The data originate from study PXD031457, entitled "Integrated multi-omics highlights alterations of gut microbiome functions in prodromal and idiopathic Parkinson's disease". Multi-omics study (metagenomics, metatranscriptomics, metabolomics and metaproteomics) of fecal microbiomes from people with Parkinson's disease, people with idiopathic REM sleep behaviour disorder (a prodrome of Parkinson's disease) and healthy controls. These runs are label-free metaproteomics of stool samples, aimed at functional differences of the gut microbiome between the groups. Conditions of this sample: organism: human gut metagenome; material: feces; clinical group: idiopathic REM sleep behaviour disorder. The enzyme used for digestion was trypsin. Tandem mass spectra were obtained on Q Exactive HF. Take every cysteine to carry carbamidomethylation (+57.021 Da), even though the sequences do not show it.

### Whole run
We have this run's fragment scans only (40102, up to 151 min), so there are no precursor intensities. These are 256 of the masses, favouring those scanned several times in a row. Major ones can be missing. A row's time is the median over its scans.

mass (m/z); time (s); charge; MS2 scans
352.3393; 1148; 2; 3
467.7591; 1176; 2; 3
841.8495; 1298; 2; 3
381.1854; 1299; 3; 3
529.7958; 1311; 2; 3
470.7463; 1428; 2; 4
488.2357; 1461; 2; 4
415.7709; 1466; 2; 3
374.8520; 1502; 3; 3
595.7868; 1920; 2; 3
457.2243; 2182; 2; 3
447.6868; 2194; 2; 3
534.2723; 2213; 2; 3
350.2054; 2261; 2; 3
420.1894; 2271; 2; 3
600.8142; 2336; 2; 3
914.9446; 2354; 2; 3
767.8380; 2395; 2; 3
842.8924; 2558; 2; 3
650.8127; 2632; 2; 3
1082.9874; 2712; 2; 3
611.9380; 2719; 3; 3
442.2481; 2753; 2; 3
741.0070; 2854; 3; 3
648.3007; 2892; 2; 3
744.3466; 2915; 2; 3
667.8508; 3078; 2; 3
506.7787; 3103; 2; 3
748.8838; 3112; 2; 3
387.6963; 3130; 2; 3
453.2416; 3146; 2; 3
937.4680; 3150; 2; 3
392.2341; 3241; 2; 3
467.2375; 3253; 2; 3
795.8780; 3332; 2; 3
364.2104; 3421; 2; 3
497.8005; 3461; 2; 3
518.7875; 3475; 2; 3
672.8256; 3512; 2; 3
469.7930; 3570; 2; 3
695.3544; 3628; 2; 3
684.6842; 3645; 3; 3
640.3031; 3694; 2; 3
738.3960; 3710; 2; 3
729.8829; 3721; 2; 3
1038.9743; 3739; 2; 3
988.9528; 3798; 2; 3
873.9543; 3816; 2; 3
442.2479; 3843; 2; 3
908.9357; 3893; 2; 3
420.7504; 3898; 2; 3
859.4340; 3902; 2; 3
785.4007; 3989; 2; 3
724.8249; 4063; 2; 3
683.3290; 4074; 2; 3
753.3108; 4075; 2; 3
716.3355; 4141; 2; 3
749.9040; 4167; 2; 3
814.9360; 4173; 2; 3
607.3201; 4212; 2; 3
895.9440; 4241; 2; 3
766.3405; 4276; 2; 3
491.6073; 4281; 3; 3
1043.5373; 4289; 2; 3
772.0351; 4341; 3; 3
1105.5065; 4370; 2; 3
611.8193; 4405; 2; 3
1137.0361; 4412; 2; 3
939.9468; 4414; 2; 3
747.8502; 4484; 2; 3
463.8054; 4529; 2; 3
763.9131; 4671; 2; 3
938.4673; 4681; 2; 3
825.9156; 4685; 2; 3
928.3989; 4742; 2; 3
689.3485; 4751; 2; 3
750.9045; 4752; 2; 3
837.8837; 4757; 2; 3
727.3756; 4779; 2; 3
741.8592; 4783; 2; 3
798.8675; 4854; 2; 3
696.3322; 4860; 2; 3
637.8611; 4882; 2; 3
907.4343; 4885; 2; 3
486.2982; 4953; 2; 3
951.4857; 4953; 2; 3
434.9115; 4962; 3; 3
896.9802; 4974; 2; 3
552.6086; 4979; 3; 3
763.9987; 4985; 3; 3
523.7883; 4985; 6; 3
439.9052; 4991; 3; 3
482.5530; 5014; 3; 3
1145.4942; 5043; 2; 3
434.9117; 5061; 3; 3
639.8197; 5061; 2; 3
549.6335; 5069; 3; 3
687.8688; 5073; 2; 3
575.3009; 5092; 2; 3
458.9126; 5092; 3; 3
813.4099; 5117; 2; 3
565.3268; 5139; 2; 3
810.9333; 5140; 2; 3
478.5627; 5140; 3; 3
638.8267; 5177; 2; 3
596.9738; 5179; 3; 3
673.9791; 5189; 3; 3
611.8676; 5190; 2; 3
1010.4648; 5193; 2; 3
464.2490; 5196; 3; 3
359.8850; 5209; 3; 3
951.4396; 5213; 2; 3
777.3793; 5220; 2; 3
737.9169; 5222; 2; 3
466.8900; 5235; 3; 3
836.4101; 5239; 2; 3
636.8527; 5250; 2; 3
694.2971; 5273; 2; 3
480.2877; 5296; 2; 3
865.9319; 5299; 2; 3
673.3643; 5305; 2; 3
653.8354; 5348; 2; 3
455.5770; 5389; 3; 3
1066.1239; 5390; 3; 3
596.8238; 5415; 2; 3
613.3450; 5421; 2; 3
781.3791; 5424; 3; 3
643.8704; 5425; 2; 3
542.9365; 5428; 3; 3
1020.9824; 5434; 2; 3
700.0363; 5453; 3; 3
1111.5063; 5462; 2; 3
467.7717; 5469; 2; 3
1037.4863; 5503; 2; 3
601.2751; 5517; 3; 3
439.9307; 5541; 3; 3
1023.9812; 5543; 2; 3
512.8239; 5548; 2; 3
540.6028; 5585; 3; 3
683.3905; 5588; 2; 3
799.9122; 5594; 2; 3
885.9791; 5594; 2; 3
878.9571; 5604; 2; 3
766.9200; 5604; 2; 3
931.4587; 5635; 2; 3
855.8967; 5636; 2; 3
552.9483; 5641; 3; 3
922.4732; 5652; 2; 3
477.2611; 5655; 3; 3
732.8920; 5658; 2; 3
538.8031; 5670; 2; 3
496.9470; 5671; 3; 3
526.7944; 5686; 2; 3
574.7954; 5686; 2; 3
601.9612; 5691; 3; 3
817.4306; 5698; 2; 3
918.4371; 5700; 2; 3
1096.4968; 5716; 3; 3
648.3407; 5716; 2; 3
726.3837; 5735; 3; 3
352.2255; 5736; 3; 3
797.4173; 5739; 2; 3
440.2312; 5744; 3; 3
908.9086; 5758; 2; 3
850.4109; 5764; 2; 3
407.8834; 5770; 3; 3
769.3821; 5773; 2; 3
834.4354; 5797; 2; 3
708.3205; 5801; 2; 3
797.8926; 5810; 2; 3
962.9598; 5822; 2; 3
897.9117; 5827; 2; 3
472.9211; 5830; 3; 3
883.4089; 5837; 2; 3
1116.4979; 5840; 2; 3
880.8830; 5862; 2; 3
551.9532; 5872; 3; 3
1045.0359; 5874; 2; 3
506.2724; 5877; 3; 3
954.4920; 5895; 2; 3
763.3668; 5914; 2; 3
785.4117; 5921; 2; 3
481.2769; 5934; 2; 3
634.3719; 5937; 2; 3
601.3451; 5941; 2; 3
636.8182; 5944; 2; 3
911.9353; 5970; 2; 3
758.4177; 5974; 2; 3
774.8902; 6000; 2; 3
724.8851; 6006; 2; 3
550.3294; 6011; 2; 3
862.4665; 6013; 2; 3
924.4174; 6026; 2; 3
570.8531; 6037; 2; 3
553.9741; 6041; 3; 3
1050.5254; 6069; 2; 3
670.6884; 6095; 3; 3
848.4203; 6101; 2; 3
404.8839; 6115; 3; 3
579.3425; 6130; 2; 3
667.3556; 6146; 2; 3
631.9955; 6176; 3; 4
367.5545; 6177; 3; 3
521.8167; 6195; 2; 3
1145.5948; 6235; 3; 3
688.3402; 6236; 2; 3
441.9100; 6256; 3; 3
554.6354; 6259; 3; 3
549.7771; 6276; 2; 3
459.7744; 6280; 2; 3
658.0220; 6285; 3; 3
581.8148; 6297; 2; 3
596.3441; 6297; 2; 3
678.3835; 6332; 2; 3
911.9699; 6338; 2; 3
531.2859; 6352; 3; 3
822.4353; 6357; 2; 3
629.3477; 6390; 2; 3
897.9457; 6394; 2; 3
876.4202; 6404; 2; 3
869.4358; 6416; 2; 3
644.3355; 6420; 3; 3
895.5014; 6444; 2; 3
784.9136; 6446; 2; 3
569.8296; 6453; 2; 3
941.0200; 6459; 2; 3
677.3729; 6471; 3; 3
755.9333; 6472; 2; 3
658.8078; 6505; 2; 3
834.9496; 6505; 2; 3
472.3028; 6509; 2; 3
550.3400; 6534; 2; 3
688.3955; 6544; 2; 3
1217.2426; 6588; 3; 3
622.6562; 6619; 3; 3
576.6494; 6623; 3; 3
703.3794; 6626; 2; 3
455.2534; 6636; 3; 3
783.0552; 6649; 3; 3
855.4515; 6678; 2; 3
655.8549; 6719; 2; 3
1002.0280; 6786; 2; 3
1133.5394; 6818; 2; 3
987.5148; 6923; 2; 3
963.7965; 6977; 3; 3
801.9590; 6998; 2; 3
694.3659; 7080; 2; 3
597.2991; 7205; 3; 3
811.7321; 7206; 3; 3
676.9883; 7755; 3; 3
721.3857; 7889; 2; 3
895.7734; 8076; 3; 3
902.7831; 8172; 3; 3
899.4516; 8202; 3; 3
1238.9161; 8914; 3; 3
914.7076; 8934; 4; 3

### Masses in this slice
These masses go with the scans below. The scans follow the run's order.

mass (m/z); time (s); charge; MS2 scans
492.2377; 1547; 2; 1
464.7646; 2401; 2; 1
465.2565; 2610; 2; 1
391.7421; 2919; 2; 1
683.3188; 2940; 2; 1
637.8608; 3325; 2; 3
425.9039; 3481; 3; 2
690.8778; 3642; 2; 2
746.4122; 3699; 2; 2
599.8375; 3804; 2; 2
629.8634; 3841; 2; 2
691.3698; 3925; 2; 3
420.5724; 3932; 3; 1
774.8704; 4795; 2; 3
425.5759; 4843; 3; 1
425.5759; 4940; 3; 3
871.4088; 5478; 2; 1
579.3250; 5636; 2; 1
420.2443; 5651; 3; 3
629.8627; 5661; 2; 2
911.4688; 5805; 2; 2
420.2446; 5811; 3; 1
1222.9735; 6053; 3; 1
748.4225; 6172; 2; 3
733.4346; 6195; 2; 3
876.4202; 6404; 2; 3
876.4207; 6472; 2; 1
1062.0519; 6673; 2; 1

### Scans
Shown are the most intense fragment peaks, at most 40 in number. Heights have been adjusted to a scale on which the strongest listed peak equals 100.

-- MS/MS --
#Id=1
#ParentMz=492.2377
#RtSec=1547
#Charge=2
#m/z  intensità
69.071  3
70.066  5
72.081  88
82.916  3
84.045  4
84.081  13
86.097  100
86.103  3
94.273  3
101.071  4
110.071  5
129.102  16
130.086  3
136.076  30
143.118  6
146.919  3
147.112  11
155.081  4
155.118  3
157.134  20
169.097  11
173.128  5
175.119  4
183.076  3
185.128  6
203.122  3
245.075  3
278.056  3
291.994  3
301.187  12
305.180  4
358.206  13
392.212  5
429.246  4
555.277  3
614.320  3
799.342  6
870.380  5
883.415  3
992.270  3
Interpreted peaks:
147.112 y1
305.180 y3
392.212 y4
555.277 y5
799.342 y7
870.380 y8
185.128 b2
129.102 y1-H2O
130.086 y1-NH3
157.134 a2
245.075 int(DE)
84.045 imm. E-H2O
84.081 imm. K-NH3
86.097 imm. L/I
136.076 imm. Y
ID: LADEYSGTK [0.99]

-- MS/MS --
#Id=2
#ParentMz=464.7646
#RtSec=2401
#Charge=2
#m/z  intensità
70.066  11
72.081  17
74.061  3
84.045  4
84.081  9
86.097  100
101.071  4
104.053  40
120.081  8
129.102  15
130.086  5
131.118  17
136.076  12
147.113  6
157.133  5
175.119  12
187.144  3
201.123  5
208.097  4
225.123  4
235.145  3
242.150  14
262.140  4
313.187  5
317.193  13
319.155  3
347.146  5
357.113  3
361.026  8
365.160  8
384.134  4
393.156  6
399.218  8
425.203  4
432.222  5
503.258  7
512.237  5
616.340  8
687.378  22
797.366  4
Interpreted peaks:
175.119 y1
317.193 y3
432.222 y4
503.258 y5
616.340 y6
687.378 y7
242.150 b2
313.187 b3
399.218 y8-H2O 2+
225.123 b2-NH3
84.045 imm. Q-NH3
86.097 imm. L/I
101.071 imm. Q
ID: IQALADAAR [0.99]

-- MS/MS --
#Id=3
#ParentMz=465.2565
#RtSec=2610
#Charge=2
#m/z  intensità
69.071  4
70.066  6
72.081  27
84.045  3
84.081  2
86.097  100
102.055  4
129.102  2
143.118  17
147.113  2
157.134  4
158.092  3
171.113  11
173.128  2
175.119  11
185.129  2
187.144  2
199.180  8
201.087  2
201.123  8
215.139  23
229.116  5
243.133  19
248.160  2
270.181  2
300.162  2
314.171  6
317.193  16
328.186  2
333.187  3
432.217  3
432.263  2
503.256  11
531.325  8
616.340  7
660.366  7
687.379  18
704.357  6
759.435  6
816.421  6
Compared with scan 2, the neutral mass is about 0.98 Da heavier. The peaks in common include scan 2's y1, y3, y4, y5, y6 and y7. Shifted by that mass: that scan's b2 to 243.133, b3 to 314.171.
Interpreted peaks:
175.119 y1
317.193 y3
432.217 y4
503.256 y5
616.340 y6
687.379 y7
816.421 y8
243.133 b2
314.171 b3
158.092 y1-NH3
215.139 a2
157.134 int(AL-CO)
185.129 int(AL)
201.087 int(Q[Deamidated]A)
86.097 imm. L/I
ID: IQ[Deamidated]ALADAAR [0.99]

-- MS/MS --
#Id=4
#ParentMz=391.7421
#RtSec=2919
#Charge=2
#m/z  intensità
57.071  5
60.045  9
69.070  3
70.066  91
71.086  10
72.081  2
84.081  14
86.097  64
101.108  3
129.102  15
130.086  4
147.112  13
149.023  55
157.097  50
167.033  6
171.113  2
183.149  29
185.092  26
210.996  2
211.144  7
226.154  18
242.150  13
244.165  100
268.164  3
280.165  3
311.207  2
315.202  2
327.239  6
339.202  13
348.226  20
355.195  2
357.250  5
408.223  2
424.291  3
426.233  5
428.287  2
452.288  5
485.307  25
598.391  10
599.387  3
Interpreted peaks:
147.112 y1
244.165 y2
357.250 y3
428.287 y4
485.307 y5
598.391 y6
348.226 y7 2+
185.092 b2
355.195 b4
426.233 b5
129.102 y1-H2O
130.086 y1-NH3
226.154 y2-H2O
280.165 b3-H2O
408.223 b5-H2O
60.045 a1
157.097 a2
171.113 int(IG)
183.149 int(PI-CO)
211.144 int(PI)
242.150 int(IGA)
268.164 int(PIG)
339.202 int(PIGA)
452.288 int(PIGAI)
70.066 imm. P
84.081 imm. K-NH3
86.097 imm. L/I
101.108 imm. K
ID: SPIGAIPK [0.99]

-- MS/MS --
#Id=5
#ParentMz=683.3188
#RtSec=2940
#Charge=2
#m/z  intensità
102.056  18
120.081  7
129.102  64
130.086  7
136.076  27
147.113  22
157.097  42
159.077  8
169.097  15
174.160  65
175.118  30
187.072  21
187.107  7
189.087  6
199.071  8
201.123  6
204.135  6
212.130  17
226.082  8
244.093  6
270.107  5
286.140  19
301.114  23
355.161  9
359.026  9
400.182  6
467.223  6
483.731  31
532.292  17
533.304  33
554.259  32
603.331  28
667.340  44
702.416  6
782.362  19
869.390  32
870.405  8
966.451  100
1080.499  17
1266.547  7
Interpreted peaks:
175.118 y1
467.223 y3
554.259 y4
667.340 y5
782.362 y6
869.390 y7
966.451 y8
483.731 y8 2+
1080.499 y9
1266.547 y11
157.097 b2
286.140 b3
400.182 b4
129.102 a2
159.077 int(GE-CO)
187.072 int(GE)
201.123 int(IS)
226.082 int(EN-H2O)
244.093 int(EN)
301.114 int(GEN)
102.056 imm. E
136.076 imm. Y
ID: VGENPSDISYER [0.99]

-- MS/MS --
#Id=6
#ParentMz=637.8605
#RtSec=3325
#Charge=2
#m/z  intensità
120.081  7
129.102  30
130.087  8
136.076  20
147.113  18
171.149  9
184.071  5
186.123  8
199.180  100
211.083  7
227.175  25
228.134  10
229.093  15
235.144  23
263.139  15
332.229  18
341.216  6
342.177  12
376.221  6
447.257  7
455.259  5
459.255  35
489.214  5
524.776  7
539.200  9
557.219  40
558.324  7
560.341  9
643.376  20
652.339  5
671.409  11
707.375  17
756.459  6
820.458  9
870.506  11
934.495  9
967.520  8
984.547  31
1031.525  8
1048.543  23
Interpreted peaks:
147.113 y1
332.229 y3
447.257 y4
560.341 y5
707.375 y6
820.458 y7
934.495 y8
1048.543 y9
524.776 y9 2+
227.175 b2
341.216 b3
455.259 b4
129.102 y1-H2O
130.087 y1-NH3
643.376 y6-CH4SO
756.459 y7-CH4SO
870.506 y8-CH4SO
984.547 y9-CH4SO
1031.525 y9-NH3
199.180 a2
186.123 int(GK)
228.134 int(IN)
229.093 int(NN)
342.177 int(INN)
489.214 int(NNIM[Oxidation])
ID: LINNIM[Oxidation]LDGKK [0.90]; or LINNIM[Oxidation]IDGKK [0.10]
Leucine and isoleucine cannot be told apart here.

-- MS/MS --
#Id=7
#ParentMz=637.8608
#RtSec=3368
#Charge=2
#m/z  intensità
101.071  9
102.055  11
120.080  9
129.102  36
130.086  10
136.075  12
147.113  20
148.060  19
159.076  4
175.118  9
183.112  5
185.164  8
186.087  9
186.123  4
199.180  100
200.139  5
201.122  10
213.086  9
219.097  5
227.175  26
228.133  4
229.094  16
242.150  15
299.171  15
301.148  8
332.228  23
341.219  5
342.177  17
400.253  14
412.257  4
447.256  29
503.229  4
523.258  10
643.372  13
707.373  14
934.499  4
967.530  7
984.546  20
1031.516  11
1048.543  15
The same precursor as scan 6. Recurring here: that scan's b2, b3, y1, y3, y4, y6, y8 and y9.
Interpreted peaks:
147.113 y1
332.228 y3
447.256 y4
707.373 y6
934.499 y8
1048.543 y9
227.175 b2
341.219 b3
129.102 y1-H2O
130.086 y1-NH3
643.372 y6-CH4SO
984.546 y9-CH4SO
1031.516 y9-NH3
199.180 a2
186.123 int(GK)
200.139 int(IN-CO)
228.133 int(IN)
229.094 int(NN)
301.148 int(DGK)
342.177 int(INN)
ID: LINNIM[Oxidation]LDGKK [0.90]; or LINNIM[Oxidation]IDGKK [0.10]
Leucine and isoleucine cannot be told apart here.

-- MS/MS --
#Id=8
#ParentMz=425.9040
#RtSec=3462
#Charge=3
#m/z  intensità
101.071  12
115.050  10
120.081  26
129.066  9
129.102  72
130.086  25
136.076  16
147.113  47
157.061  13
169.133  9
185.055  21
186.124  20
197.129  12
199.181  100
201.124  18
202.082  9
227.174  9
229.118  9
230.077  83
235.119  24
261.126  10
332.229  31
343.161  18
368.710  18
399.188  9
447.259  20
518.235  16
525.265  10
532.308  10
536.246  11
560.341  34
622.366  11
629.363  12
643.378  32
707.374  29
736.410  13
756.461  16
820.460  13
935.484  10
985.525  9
Relative to scan 7, the neutral mass is about 0.98 Da heavier. Recurring here: that scan's b2, y1, y3, y4 and y6. Moved by the same mass: scan 7's y8 to 935.484.
Interpreted peaks:
147.113 y1
332.229 y3
447.259 y4
560.341 y5
707.374 y6
820.460 y7
935.484 y8
525.265 y9 2+
227.174 b2
129.102 y1-H2O
130.086 y1-NH3
643.378 y6-CH4SO
756.461 y7-CH4SO
985.525 y9-CH4SO
199.181 a2
343.161 int(INN[Deamidated])
ID: LINN[Deamidated]IM[Oxidation]LDGKK [0.65]; or LINN[Deamidated]IM[Oxidation]IDGKK [0.30]
Leucine and isoleucine cannot be told apart here.

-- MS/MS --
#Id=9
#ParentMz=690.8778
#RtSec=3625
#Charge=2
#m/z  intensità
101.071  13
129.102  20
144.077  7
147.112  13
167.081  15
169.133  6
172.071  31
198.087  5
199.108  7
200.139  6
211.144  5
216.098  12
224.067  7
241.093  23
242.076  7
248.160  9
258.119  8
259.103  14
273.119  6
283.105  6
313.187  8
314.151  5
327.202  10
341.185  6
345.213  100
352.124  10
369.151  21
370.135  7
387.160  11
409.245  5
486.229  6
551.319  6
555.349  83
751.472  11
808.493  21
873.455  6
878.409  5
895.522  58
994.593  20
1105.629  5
Interpreted peaks:
147.112 y1
248.160 y2
345.213 y3
555.349 y5
751.472 y7
808.493 y8
895.522 y9
994.593 y10
172.071 b2
259.103 b3
387.160 b4
486.229 b5
129.102 y1-H2O
327.202 y3-H2O
1105.629 y11-NH3
241.093 b3-H2O
242.076 b3-NH3
369.151 b4-H2O
370.135 b4-NH3
144.077 a2
198.087 int(SQ-H2O)
199.108 int(PT)
211.144 int(PL)
216.098 int(SQ)
273.119 int(GSQ)
409.245 int(PLPT)
101.071 imm. Q
ID: NGSQVSGPVPLPTK [0.99]

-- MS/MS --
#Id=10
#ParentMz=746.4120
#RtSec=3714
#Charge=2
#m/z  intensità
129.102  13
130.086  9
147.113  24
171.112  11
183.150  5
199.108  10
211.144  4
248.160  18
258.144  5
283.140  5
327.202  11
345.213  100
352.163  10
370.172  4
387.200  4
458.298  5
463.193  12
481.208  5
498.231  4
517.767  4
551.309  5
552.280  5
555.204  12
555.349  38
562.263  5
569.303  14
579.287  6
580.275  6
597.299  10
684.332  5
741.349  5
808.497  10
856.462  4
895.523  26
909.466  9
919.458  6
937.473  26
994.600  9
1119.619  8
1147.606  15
Against scan 9, this peptide measures about 111.07 Da heavier. Shared peaks include that scan's y1, y2, y3, y5, y8, y9 and y10. Moved by the same mass: that scan's b2 to 283.140 (b3 here), b3 to 370.172 (b4 here), b4 to 498.231 (b5 here), b5 to 597.299 (b6 here).
Interpreted peaks:
147.113 y1
248.160 y2
345.213 y3
458.298 y4
555.349 y5
808.497 y8
895.523 y9
994.600 y10
283.140 b3
370.172 b4
498.231 b5
597.299 b6
684.332 b7
741.349 b8
937.473 b10
517.767 b11 2+
1147.606 b12
129.102 y1-H2O
130.086 y1-NH3
327.202 y3-H2O
352.163 b4-H2O
481.208 b5-NH3
579.287 b6-H2O
580.275 b6-NH3
919.458 b10-H2O
569.303 a6
1119.619 a12
171.112 int(PT-CO)
183.150 int(PL-CO)
199.108 int(PT)
211.144 int(PL)
ID: KN[Ammonia-loss]GSQVSGPVPLPTK [0.65]

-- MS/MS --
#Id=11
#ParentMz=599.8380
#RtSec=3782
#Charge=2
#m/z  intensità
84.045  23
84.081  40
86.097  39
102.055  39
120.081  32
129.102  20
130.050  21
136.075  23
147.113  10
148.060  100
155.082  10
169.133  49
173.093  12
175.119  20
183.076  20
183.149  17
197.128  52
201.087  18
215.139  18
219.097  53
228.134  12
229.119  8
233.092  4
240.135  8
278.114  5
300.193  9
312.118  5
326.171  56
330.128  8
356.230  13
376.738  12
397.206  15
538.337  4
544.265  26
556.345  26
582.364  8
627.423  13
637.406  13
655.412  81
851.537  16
Interpreted peaks:
148.060 y1
219.097 y2
544.265 y5
356.230 b3
556.345 b5
655.412 b6
376.738 b7 2+
851.537 b8
130.050 y1-H2O
201.087 y2-H2O
330.128 y3-H2O
240.135 b2-NH3
538.337 b5-H2O
637.406 b6-H2O
627.423 a6
169.133 int(VP-CO)
197.128 int(VP)
228.134 int(QV)
229.119 int(VE)
300.193 int(VSI)
326.171 int(PVE)
397.206 int(PVEA)
84.045 imm. E-H2O
84.081 imm. K-NH3
86.097 imm. L/I
102.055 imm. E
ID: KQVSIVPVEAE [0.99]

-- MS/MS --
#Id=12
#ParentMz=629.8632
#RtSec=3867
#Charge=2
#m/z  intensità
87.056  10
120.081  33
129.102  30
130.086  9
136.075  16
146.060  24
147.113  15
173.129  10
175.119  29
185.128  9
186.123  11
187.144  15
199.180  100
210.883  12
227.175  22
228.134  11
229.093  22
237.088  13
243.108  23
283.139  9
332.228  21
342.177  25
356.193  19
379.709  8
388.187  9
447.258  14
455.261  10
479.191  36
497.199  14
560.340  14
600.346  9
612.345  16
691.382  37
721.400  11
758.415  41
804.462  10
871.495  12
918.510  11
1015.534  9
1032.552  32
Against scan 6, the neutral mass is about 15.99 Da lighter. Shared peaks include scan 6's b2, b4, y1, y3, y4 and y5. Moved by the same mass: that scan's y6 to 691.382, y7 to 804.462, y8 to 918.510, y9 to 1032.552.
Interpreted peaks:
147.113 y1
332.228 y3
447.258 y4
560.340 y5
691.382 y6
804.462 y7
918.510 y8
1032.552 y9
227.175 b2
455.261 b4
129.102 y1-H2O
130.086 y1-NH3
1015.534 y9-NH3
199.180 a2
342.177 int(INN)
87.056 imm. N
ID: LINNIMLDGKK [0.90]; or LINNIMIDGKK [0.10]
Leucine and isoleucine cannot be told apart here.

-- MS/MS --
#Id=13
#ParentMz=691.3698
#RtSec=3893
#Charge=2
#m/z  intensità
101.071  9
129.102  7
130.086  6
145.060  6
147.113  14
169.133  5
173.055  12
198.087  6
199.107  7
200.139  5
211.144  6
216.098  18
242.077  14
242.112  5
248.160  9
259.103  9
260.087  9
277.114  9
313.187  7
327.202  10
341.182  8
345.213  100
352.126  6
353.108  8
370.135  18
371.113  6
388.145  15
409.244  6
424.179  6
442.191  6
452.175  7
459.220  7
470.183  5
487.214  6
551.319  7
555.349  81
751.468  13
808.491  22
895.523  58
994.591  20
Compared with scan 9, this peptide measures about 0.98 Da heavier. Recurring here: scan 9's y1, y2, y3, y5, y7, y8, y9 and y10. Moved by the same mass: that scan's b2 to 173.055, b3 to 260.087, b4 to 388.145, b5 to 487.214.
Interpreted peaks:
147.113 y1
248.160 y2
345.213 y3
555.349 y5
751.468 y7
808.491 y8
895.523 y9
994.591 y10
173.055 b2
260.087 b3
388.145 b4
487.214 b5
129.102 y1-H2O
130.086 y1-NH3
327.202 y3-H2O
242.077 b3-H2O
370.135 b4-H2O
470.183 b5-NH3
145.060 a2
459.220 a5
198.087 int(SQ-H2O)
199.107 int(PT)
211.144 int(PL)
216.098 int(SQ)
242.112 int(SGP)
341.182 int(VSGP)
409.244 int(PLPT)
101.071 imm. Q
ID: N[Deamidated]GSQVSGPVPLPTK [0.99]

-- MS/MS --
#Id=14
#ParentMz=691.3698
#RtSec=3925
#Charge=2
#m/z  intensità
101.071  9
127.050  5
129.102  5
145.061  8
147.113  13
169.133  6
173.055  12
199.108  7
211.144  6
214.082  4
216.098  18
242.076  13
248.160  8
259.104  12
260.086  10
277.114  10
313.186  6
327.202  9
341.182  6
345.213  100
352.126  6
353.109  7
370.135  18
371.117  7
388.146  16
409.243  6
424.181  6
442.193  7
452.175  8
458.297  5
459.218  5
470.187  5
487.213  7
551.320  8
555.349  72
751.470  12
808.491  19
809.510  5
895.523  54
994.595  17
Same precursor as scan 13. Recurring here: that scan's y1, y2, y3, y5, y7, y8, y9 and y10.
Interpreted peaks:
147.113 y1
248.160 y2
345.213 y3
458.297 y4
555.349 y5
751.470 y7
808.491 y8
895.523 y9
994.595 y10
173.055 b2
260.086 b3
388.146 b4
487.213 b5
129.102 y1-H2O
327.202 y3-H2O
242.076 b3-H2O
370.135 b4-H2O
371.117 b4-NH3
470.187 b5-NH3
145.061 a2
459.218 a5
199.108 int(PT)
211.144 int(PL)
216.098 int(SQ)
341.182 int(VSGP)
409.243 int(PLPT)
101.071 imm. Q
ID: N[Deamidated]GSQVSGPVPLPTK [0.95]

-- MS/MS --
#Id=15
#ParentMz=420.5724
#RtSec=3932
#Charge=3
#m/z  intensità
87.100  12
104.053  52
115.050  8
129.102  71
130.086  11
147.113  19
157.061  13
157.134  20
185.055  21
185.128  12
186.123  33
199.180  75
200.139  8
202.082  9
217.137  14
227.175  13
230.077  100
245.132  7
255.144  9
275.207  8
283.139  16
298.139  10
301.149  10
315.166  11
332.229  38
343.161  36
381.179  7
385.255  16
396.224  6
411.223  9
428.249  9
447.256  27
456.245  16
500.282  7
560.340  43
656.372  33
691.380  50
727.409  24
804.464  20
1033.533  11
Compared with scan 12, this peptide measures about 0.98 Da heavier. Shared peaks include scan 12's b2, y1, y3, y4, y5, y6 and y7. Shifted by that mass: that scan's b4 to 456.245, y9 to 1033.533.
Interpreted peaks:
147.113 y1
275.207 y2
332.229 y3
447.256 y4
560.340 y5
691.380 y6
804.464 y7
1033.533 y9
227.175 b2
456.245 b4
129.102 y1-H2O
130.086 y1-NH3
199.180 a2
428.249 a4
186.123 int(GK)
202.082 int(NN[Deamidated]-CO)
217.137 int(IM-CO)
230.077 int(NN[Deamidated])
245.132 int(IM)
301.149 int(DGK)
343.161 int(INN[Deamidated])
104.053 imm. M
ID: LINN[Deamidated]IMLDGKK [0.55]; or LINN[Deamidated]IMIDGKK [0.25]; or LIN[Deamidated]NIMIDGKK [0.15]

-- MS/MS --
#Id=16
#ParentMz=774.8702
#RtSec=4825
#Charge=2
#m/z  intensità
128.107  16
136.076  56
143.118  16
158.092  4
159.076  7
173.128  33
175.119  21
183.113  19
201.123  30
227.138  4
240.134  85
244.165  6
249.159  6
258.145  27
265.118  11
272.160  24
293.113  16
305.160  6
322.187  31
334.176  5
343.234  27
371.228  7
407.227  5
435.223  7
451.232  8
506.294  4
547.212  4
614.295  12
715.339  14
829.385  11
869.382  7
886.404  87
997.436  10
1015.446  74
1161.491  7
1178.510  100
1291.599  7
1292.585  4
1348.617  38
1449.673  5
Interpreted peaks:
175.119 y1
322.187 y2
451.232 y3
614.295 y4
715.339 y5
829.385 y6
886.404 y7
1015.446 y8
1178.510 y9
1291.599 y10
1348.617 y11
1449.673 y12
201.123 b2
258.145 b3
371.228 b4
158.092 y1-NH3
305.160 y2-NH3
869.382 y7-NH3
997.436 y8-H2O
1161.491 y9-NH3
183.113 b2-H2O
240.134 b3-H2O
173.128 a2
343.234 a4
159.076 int(TG)
265.118 int(TY)
272.160 int(TGL)
293.113 int(YE)
334.176 int(GLY)
435.223 int(TGLY)
136.076 imm. Y
ID: VTGLYEGNTYEFR [0.99]

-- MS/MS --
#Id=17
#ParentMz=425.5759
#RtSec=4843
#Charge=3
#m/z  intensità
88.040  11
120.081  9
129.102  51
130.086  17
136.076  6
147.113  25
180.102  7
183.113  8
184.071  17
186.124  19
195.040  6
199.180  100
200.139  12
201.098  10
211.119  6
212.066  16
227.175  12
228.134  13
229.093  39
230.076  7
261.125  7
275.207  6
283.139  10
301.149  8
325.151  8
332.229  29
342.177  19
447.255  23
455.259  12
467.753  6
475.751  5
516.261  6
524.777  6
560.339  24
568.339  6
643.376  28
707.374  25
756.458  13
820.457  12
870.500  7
The same neutral mass as scan 6, in a different charge state, but 25 min later. Shared peaks include that scan's b4, y1, y3, y4, y5, y6, y7 and y9 2+.
Interpreted peaks:
147.113 y1
275.207 y2
332.229 y3
447.255 y4
560.339 y5
707.374 y6
820.457 y7
467.753 y8 2+
524.777 y9 2+
227.175 b2
455.259 b4
568.339 b5
129.102 y1-H2O
130.086 y1-NH3
643.376 y6-CH4SO
756.458 y7-CH4SO
870.500 y8-CH4SO
516.261 y9-NH3 2+
199.180 a2
186.124 int(GK)
200.139 int(IN-CO)
201.098 int(NN-CO)
228.134 int(IN)
229.093 int(NN)
261.125 int(IM[Oxidation])
301.149 int(DGK)
342.177 int(INN)
88.040 imm. D
ID: LINNIM[Oxidation]LDGKK [0.90]; or LINNIM[Oxidation]IDGKK [0.10]
Leucine and isoleucine cannot be told apart here.

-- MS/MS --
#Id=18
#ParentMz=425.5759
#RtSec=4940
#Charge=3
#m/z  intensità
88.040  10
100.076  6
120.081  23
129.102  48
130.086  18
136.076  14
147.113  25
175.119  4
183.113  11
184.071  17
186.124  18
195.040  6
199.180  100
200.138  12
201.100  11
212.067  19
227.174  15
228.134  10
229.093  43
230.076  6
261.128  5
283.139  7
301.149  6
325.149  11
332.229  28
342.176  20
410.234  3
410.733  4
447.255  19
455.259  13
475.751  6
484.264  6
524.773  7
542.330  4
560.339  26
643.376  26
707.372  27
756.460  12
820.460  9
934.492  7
The same precursor as scan 17, but 2 min later. Recurring here: scan 17's b4, y1, y3, y4, y5, y6, y7 and y9 2+.
Interpreted peaks:
147.113 y1
332.229 y3
447.255 y4
560.339 y5
707.372 y6
820.460 y7
410.733 y7 2+
934.492 y8
524.773 y9 2+
227.174 b2
455.259 b4
129.102 y1-H2O
130.086 y1-NH3
542.330 y5-H2O
643.376 y6-CH4SO
756.460 y7-CH4SO
199.180 a2
186.124 int(GK)
200.138 int(IN-CO)
201.100 int(NN-CO)
228.134 int(IN)
229.093 int(NN)
261.128 int(IM[Oxidation])
301.149 int(DGK)
342.176 int(INN)
88.040 imm. D
ID: LINNIM[Oxidation]LDGKK [0.90]; or LINNIM[Oxidation]IDGKK [0.10]
Leucine and isoleucine cannot be told apart here.

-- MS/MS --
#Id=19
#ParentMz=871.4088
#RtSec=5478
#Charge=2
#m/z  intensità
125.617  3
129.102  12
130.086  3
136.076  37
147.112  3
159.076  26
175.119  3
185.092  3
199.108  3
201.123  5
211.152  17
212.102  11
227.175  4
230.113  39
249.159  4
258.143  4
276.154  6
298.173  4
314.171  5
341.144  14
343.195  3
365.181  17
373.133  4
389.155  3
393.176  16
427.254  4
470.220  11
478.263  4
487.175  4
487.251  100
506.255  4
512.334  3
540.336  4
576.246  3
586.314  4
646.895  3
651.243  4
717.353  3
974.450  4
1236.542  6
Interpreted peaks:
147.112 y1
276.154 y2
487.251 y4
586.314 y5
717.353 y6
974.450 y8
1236.542 y10
159.076 b2
230.113 b3
393.176 b4
506.255 b5
129.102 y1-H2O
130.086 y1-NH3
258.143 y2-H2O
470.220 y4-NH3
212.102 b3-H2O
365.181 a4
478.263 a5
341.144 int(PNE)
373.133 int(DEQ)
136.076 imm. Y
ID: TGAYIFDEQMVPNEK [0.99]

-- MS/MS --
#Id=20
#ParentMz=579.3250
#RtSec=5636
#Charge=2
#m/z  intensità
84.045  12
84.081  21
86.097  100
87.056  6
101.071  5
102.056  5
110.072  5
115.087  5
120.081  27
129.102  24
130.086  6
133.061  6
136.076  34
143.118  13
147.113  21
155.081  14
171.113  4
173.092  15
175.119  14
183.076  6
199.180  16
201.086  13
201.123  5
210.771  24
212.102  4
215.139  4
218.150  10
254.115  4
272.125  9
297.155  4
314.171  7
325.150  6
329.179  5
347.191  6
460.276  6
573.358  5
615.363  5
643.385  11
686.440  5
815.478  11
Interpreted peaks:
147.113 y1
218.150 y2
347.191 y3
460.276 y4
573.358 y5
686.440 y6
815.478 y7
201.086 b2
272.125 b3
129.102 y1-H2O
130.086 y1-NH3
201.123 y2-NH3
329.179 y3-H2O
183.076 b2-H2O
254.115 b3-H2O
325.150 b4-H2O
102.056 a1
173.092 a2
314.171 int(AEL)
84.045 imm. E-H2O
84.081 imm. K-NH3
86.097 imm. L/I
ID: EAAAELLLEAK [0.99]

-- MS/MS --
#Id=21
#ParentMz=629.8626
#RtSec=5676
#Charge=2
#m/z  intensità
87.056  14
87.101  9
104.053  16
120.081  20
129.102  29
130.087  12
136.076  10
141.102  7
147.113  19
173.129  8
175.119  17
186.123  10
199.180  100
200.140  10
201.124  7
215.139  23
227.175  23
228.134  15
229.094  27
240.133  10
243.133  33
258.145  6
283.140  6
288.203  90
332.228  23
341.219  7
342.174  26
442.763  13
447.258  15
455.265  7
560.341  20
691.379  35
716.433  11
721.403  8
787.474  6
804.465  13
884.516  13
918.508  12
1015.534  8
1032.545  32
The same precursor as scan 12, but 30 min later. Shared peaks include scan 12's y1, y3, y4, y5, y6, y7, y8 and y9.
Interpreted peaks:
147.113 y1
332.228 y3
447.258 y4
560.341 y5
691.379 y6
804.465 y7
918.508 y8
1032.545 y9
227.175 b2
341.219 b3
455.265 b4
129.102 y1-H2O
130.087 y1-NH3
1015.534 y9-NH3
199.180 a2
186.123 int(GK)
200.140 int(IN-CO)
228.134 int(IN)
229.094 int(NN)
87.056 imm. N
104.053 imm. M
ID: LINNIMLDGKK [0.90]; or LINNIMIDGKK [0.10]
Leucine and isoleucine cannot be told apart here.

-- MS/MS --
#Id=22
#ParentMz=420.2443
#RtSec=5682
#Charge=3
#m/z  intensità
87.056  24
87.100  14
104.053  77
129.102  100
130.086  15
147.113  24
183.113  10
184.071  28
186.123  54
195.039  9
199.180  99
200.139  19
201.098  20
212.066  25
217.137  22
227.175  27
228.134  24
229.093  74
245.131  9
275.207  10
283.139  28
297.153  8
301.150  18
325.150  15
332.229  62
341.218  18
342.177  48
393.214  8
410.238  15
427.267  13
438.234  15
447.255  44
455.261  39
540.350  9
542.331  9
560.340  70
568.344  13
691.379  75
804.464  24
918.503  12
Same neutral mass as scan 21, at another charge and at about the same time. Shared peaks include that scan's b4, y1, y3, y4, y5, y6, y7 and y8.
Interpreted peaks:
147.113 y1
275.207 y2
332.229 y3
447.255 y4
560.340 y5
691.379 y6
804.464 y7
918.503 y8
227.175 b2
341.218 b3
455.261 b4
568.344 b5
129.102 y1-H2O
130.086 y1-NH3
542.331 y5-H2O
438.234 b4-NH3
199.180 a2
427.267 a4
540.350 a5
186.123 int(GK)
200.139 int(IN-CO)
201.098 int(NN-CO)
217.137 int(IM-CO)
228.134 int(IN)
229.093 int(NN)
245.131 int(IM)
301.150 int(DGK)
342.177 int(INN)
87.056 imm. N
104.053 imm. M
ID: LINNIMLDGKK [0.90]; or LINNIMIDGKK [0.10]
Leucine and isoleucine cannot be told apart here.

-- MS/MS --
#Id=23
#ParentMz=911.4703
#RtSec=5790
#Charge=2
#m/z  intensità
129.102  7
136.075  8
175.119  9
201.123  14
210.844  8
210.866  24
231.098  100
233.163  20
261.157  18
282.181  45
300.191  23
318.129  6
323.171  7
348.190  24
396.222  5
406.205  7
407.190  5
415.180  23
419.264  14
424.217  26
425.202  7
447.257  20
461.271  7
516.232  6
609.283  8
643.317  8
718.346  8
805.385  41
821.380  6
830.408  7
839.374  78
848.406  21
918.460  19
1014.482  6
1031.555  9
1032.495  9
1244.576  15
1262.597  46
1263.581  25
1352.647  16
Interpreted peaks:
231.098 y2
318.129 y3
415.180 y4
516.232 y5
839.374 y8
1262.597 y12
300.191 b3
447.257 b4
821.380 y8-H2O
1244.576 y12-H2O
282.181 b3-H2O
419.264 a4
201.123 int(SL)
233.163 int(LF-CO)
261.157 int(LF)
323.171 int(PPQ)
348.190 int(SLF)
424.217 int(PPQT)
425.202 int(TPPE)
609.283 int(PPETPS)
ID: VSLFIPPQTPPETPSPD [0.99]

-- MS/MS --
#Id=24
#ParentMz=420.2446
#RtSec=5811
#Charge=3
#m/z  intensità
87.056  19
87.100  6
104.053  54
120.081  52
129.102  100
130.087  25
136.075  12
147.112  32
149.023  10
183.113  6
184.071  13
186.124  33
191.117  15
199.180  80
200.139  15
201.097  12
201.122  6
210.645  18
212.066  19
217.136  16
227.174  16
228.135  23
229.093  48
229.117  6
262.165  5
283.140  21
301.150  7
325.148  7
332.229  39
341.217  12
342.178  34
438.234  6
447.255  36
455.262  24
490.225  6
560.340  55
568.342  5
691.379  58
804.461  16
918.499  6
The same neutral mass as scan 12, in a different charge state, but 32 min later. The peaks in common include that scan's b4, y1, y3, y4, y5, y6, y7 and y8.
Interpreted peaks:
147.112 y1
332.229 y3
447.255 y4
560.340 y5
691.379 y6
804.461 y7
918.499 y8
227.174 b2
341.217 b3
455.262 b4
568.342 b5
129.102 y1-H2O
130.087 y1-NH3
438.234 b4-NH3
199.180 a2
186.124 int(GK)
200.139 int(IN-CO)
201.097 int(NN-CO)
201.122 int(LD-CO)
228.135 int(IN)
229.093 int(NN)
229.117 int(LD)
301.150 int(DGK)
342.178 int(INN)
87.056 imm. N
104.053 imm. M
ID: LINNIMLDGKK [0.90]; or LINNIMIDGKK [0.10]
Leucine and isoleucine cannot be told apart here.

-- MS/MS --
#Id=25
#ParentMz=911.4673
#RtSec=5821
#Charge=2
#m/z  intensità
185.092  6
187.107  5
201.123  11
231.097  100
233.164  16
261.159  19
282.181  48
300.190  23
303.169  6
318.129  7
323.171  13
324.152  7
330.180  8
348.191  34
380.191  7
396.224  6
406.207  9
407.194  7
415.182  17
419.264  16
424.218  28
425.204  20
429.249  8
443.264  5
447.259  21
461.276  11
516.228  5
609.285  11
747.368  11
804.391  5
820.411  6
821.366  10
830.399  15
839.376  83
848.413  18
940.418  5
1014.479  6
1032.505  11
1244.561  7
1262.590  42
The same precursor as scan 23. The peaks in common include that scan's b3, b4, y2, y3, y4, y5, y8 and y12.
Interpreted peaks:
231.097 y2
318.129 y3
415.182 y4
516.228 y5
839.376 y8
940.418 y9
1262.590 y12
187.107 b2
300.190 b3
447.259 b4
821.366 y8-H2O
1244.561 y12-H2O
282.181 b3-H2O
429.249 b4-H2O
419.264 a4
185.092 int(PS)
201.123 int(SL)
233.164 int(LF-CO)
261.159 int(LF)
323.171 int(PPQ)
324.152 int(PPE)
330.180 int(SLF-H2O)
348.191 int(SLF)
424.218 int(PPQT)
425.204 int(TPPE)
461.276 int(SLFI)
609.285 int(PPETPS)
ID: VSLFIPPQTPPETPSPD [0.99]

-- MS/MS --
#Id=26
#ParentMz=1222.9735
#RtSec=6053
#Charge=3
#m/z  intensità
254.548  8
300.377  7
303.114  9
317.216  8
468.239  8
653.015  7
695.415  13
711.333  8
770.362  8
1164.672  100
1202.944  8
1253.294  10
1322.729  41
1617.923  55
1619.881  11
Interpreted peaks:
695.415 y7
1164.672 y12
1322.729 y14
1617.923 y17
770.362 b7
468.239 int(PVEAA)
ID: QQELAEAPADQVEATPVEAAPVVSAPVTTAPVAGPVR selected as M+1 [0.60]

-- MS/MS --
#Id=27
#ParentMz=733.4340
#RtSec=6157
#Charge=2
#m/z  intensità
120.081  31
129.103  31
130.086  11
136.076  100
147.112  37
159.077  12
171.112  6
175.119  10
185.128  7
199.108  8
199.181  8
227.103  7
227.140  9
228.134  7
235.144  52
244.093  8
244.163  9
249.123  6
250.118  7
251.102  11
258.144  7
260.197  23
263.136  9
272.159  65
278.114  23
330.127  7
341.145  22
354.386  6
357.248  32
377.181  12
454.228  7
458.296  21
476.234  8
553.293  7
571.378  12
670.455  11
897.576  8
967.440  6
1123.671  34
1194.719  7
Interpreted peaks:
147.112 y1
260.197 y2
357.248 y3
458.296 y4
571.378 y5
670.455 y6
897.576 y8
1123.671 y10
1194.719 y11
159.077 b2
272.159 b3
129.103 y1-H2O
130.086 y1-NH3
244.163 a3
341.145 int(PEN)
454.228 int(PENI)
553.293 int(PENIV)
ID: TGIAPENIVITPLK [0.99]

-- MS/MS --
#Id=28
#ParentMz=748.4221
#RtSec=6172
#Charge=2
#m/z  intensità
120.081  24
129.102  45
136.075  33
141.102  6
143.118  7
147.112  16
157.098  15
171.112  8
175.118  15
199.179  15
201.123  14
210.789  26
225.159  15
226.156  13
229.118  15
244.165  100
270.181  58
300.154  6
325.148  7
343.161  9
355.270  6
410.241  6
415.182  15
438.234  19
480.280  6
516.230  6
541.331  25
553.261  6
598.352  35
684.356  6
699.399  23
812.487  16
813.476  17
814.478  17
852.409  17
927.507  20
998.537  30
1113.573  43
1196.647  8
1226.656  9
Interpreted peaks:
147.112 y1
244.165 y2
541.331 y5
598.352 y6
699.399 y7
812.487 y8
927.507 y9
998.537 y10
1113.573 y11
1226.656 y12
157.098 b2
270.181 b3
684.356 b7
226.156 y2-H2O
480.280 b5-H2O
129.102 a2
143.118 int(GI-CO)
171.112 int(GI)
201.123 int(SI)
229.118 int(LD)
300.154 int(LDA)
343.161 int(TGPS)
415.182 int(LDAD)
ID: VGILDADITGPSIPK [0.99]

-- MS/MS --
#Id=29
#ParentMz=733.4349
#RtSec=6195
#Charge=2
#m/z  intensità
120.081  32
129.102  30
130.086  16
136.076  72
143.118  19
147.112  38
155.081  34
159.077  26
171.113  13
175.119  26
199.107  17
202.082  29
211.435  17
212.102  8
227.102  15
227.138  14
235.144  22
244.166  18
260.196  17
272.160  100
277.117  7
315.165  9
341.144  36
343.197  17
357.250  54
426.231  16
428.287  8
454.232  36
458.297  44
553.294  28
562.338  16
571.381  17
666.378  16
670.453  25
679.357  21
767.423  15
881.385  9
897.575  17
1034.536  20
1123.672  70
Same precursor as scan 27. Shared peaks include scan 27's y1, y2, y3, y4, y5, y6, y8 and y10.
Interpreted peaks:
147.112 y1
260.196 y2
357.250 y3
458.297 y4
571.381 y5
670.453 y6
897.575 y8
1123.672 y10
562.338 y10 2+
159.077 b2
272.160 b3
343.197 b4
129.102 y1-H2O
130.086 y1-NH3
244.166 a3
143.118 int(GI-CO)
171.113 int(GI)
199.107 int(TP)
227.102 int(PE)
341.144 int(PEN)
454.232 int(PENI)
553.294 int(PENIV)
666.378 int(PENIVI)
ID: TGIAPENIVITPLK [0.99]

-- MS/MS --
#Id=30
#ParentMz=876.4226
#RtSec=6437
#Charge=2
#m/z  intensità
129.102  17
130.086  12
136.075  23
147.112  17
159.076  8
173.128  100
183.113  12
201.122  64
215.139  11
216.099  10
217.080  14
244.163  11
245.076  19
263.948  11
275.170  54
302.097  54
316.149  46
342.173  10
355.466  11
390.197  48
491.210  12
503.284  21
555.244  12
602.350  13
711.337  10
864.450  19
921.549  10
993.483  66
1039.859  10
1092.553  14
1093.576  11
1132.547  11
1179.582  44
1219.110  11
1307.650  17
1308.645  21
Interpreted peaks:
147.112 y1
275.170 y3
390.197 y4
503.284 y5
602.350 y6
864.450 y8
993.483 y9
1092.553 y10
1179.582 y11
1307.650 y13
201.122 b2
316.149 b3
129.102 y1-H2O
130.086 y1-NH3
183.113 b2-H2O
555.244 b6-H2O
173.128 a2
159.076 int(AS)
216.099 int(GAS)
217.080 int(DE-CO)
245.076 int(DE)
302.097 int(DEG)
491.210 int(VEFD)
1308.645 y13 13C
ID: SLDEGASVEFDVIDGAK [0.99]

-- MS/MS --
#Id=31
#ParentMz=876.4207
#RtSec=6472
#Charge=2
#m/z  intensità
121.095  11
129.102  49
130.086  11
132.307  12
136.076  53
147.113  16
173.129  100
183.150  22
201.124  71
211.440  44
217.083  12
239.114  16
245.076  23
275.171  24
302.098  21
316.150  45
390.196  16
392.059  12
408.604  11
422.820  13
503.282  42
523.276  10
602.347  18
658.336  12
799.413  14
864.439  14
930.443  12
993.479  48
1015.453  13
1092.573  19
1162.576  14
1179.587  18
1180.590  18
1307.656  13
Same precursor as scan 30. Shared peaks include that scan's y4, y5, y6, y8, y9, y10, y11 and y13.
Interpreted peaks:
147.113 y1
275.171 y3
390.196 y4
503.282 y5
602.347 y6
864.439 y8
993.479 y9
1092.573 y10
1179.587 y11
1307.656 y13
201.124 b2
316.150 b3
129.102 y1-H2O
130.086 y1-NH3
1162.576 y11-NH3
173.129 a2
217.083 int(DE-CO)
245.076 int(DE)
302.098 int(DEG)
1180.590 y11 13C
ID: SLDEGASVEFDVIDGAK [0.99]

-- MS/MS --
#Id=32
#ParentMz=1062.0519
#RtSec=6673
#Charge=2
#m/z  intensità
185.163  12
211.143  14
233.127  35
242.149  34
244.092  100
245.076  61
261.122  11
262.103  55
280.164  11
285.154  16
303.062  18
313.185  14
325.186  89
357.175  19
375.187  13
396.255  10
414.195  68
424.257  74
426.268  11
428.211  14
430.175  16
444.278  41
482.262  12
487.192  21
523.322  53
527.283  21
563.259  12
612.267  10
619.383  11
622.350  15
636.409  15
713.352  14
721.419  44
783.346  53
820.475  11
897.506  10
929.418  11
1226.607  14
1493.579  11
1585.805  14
Interpreted peaks:
262.103 y2
375.187 y3
897.506 y8
285.154 b3
414.195 b4
527.283 b5
713.352 b7
929.418 b9
1226.607 b12
244.092 y2-H2O
245.076 y2-NH3
357.175 y3-H2O
783.346 b8-NH3
211.143 int(LP)
242.149 int(IQ)
313.185 int(NVV)
325.186 int(PLN)
424.257 int(PLNV)
426.268 int(LNVV)
523.322 int(PLNVV)
636.409 int(PLNVVI)
ID: AVNEIGESEPSLPLNVVIQD [0.85]

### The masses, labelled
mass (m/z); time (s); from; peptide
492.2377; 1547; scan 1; LADEYSGTK
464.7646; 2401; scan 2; IQALADAAR
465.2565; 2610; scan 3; IQ[Deamidated]ALADAAR
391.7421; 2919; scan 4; SPIGAIPK
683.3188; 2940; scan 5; VGENPSDISYER
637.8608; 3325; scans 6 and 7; LINNIM[Oxidation]LDGKK
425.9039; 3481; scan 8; LINN[Deamidated]IM[Oxidation]LDGKK (I or L uncertain)
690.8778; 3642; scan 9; NGSQVSGPVPLPTK
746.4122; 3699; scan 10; KN[Ammonia-loss]GSQVSGPVPLPTK (uncertain)
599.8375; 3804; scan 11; KQVSIVPVEAE
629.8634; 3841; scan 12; LINNIMLDGKK
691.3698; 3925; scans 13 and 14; N[Deamidated]GSQVSGPVPLPTK
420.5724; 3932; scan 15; LINN[Deamidated]IMLDGKK (site uncertain)
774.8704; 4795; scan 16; VTGLYEGNTYEFR
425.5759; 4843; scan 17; LINNIM[Oxidation]LDGKK
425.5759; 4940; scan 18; LINNIM[Oxidation]LDGKK
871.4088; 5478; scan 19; TGAYIFDEQMVPNEK
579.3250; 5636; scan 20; EAAAELLLEAK
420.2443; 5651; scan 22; LINNIMLDGKK
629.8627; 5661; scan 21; LINNIMLDGKK
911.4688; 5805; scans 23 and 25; VSLFIPPQTPPETPSPD
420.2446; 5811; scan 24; LINNIMLDGKK
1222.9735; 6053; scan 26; QQELAEAPADQVEATPVEAAPVVSAPVTTAPVAGPVR selected as M+1 (uncertain)
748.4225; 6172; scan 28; VGILDADITGPSIPK
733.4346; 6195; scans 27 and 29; TGIAPENIVITPLK
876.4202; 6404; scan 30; SLDEGASVEFDVIDGAK
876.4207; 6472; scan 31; SLDEGASVEFDVIDGAK
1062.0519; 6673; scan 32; AVNEIGESEPSLPLNVVIQD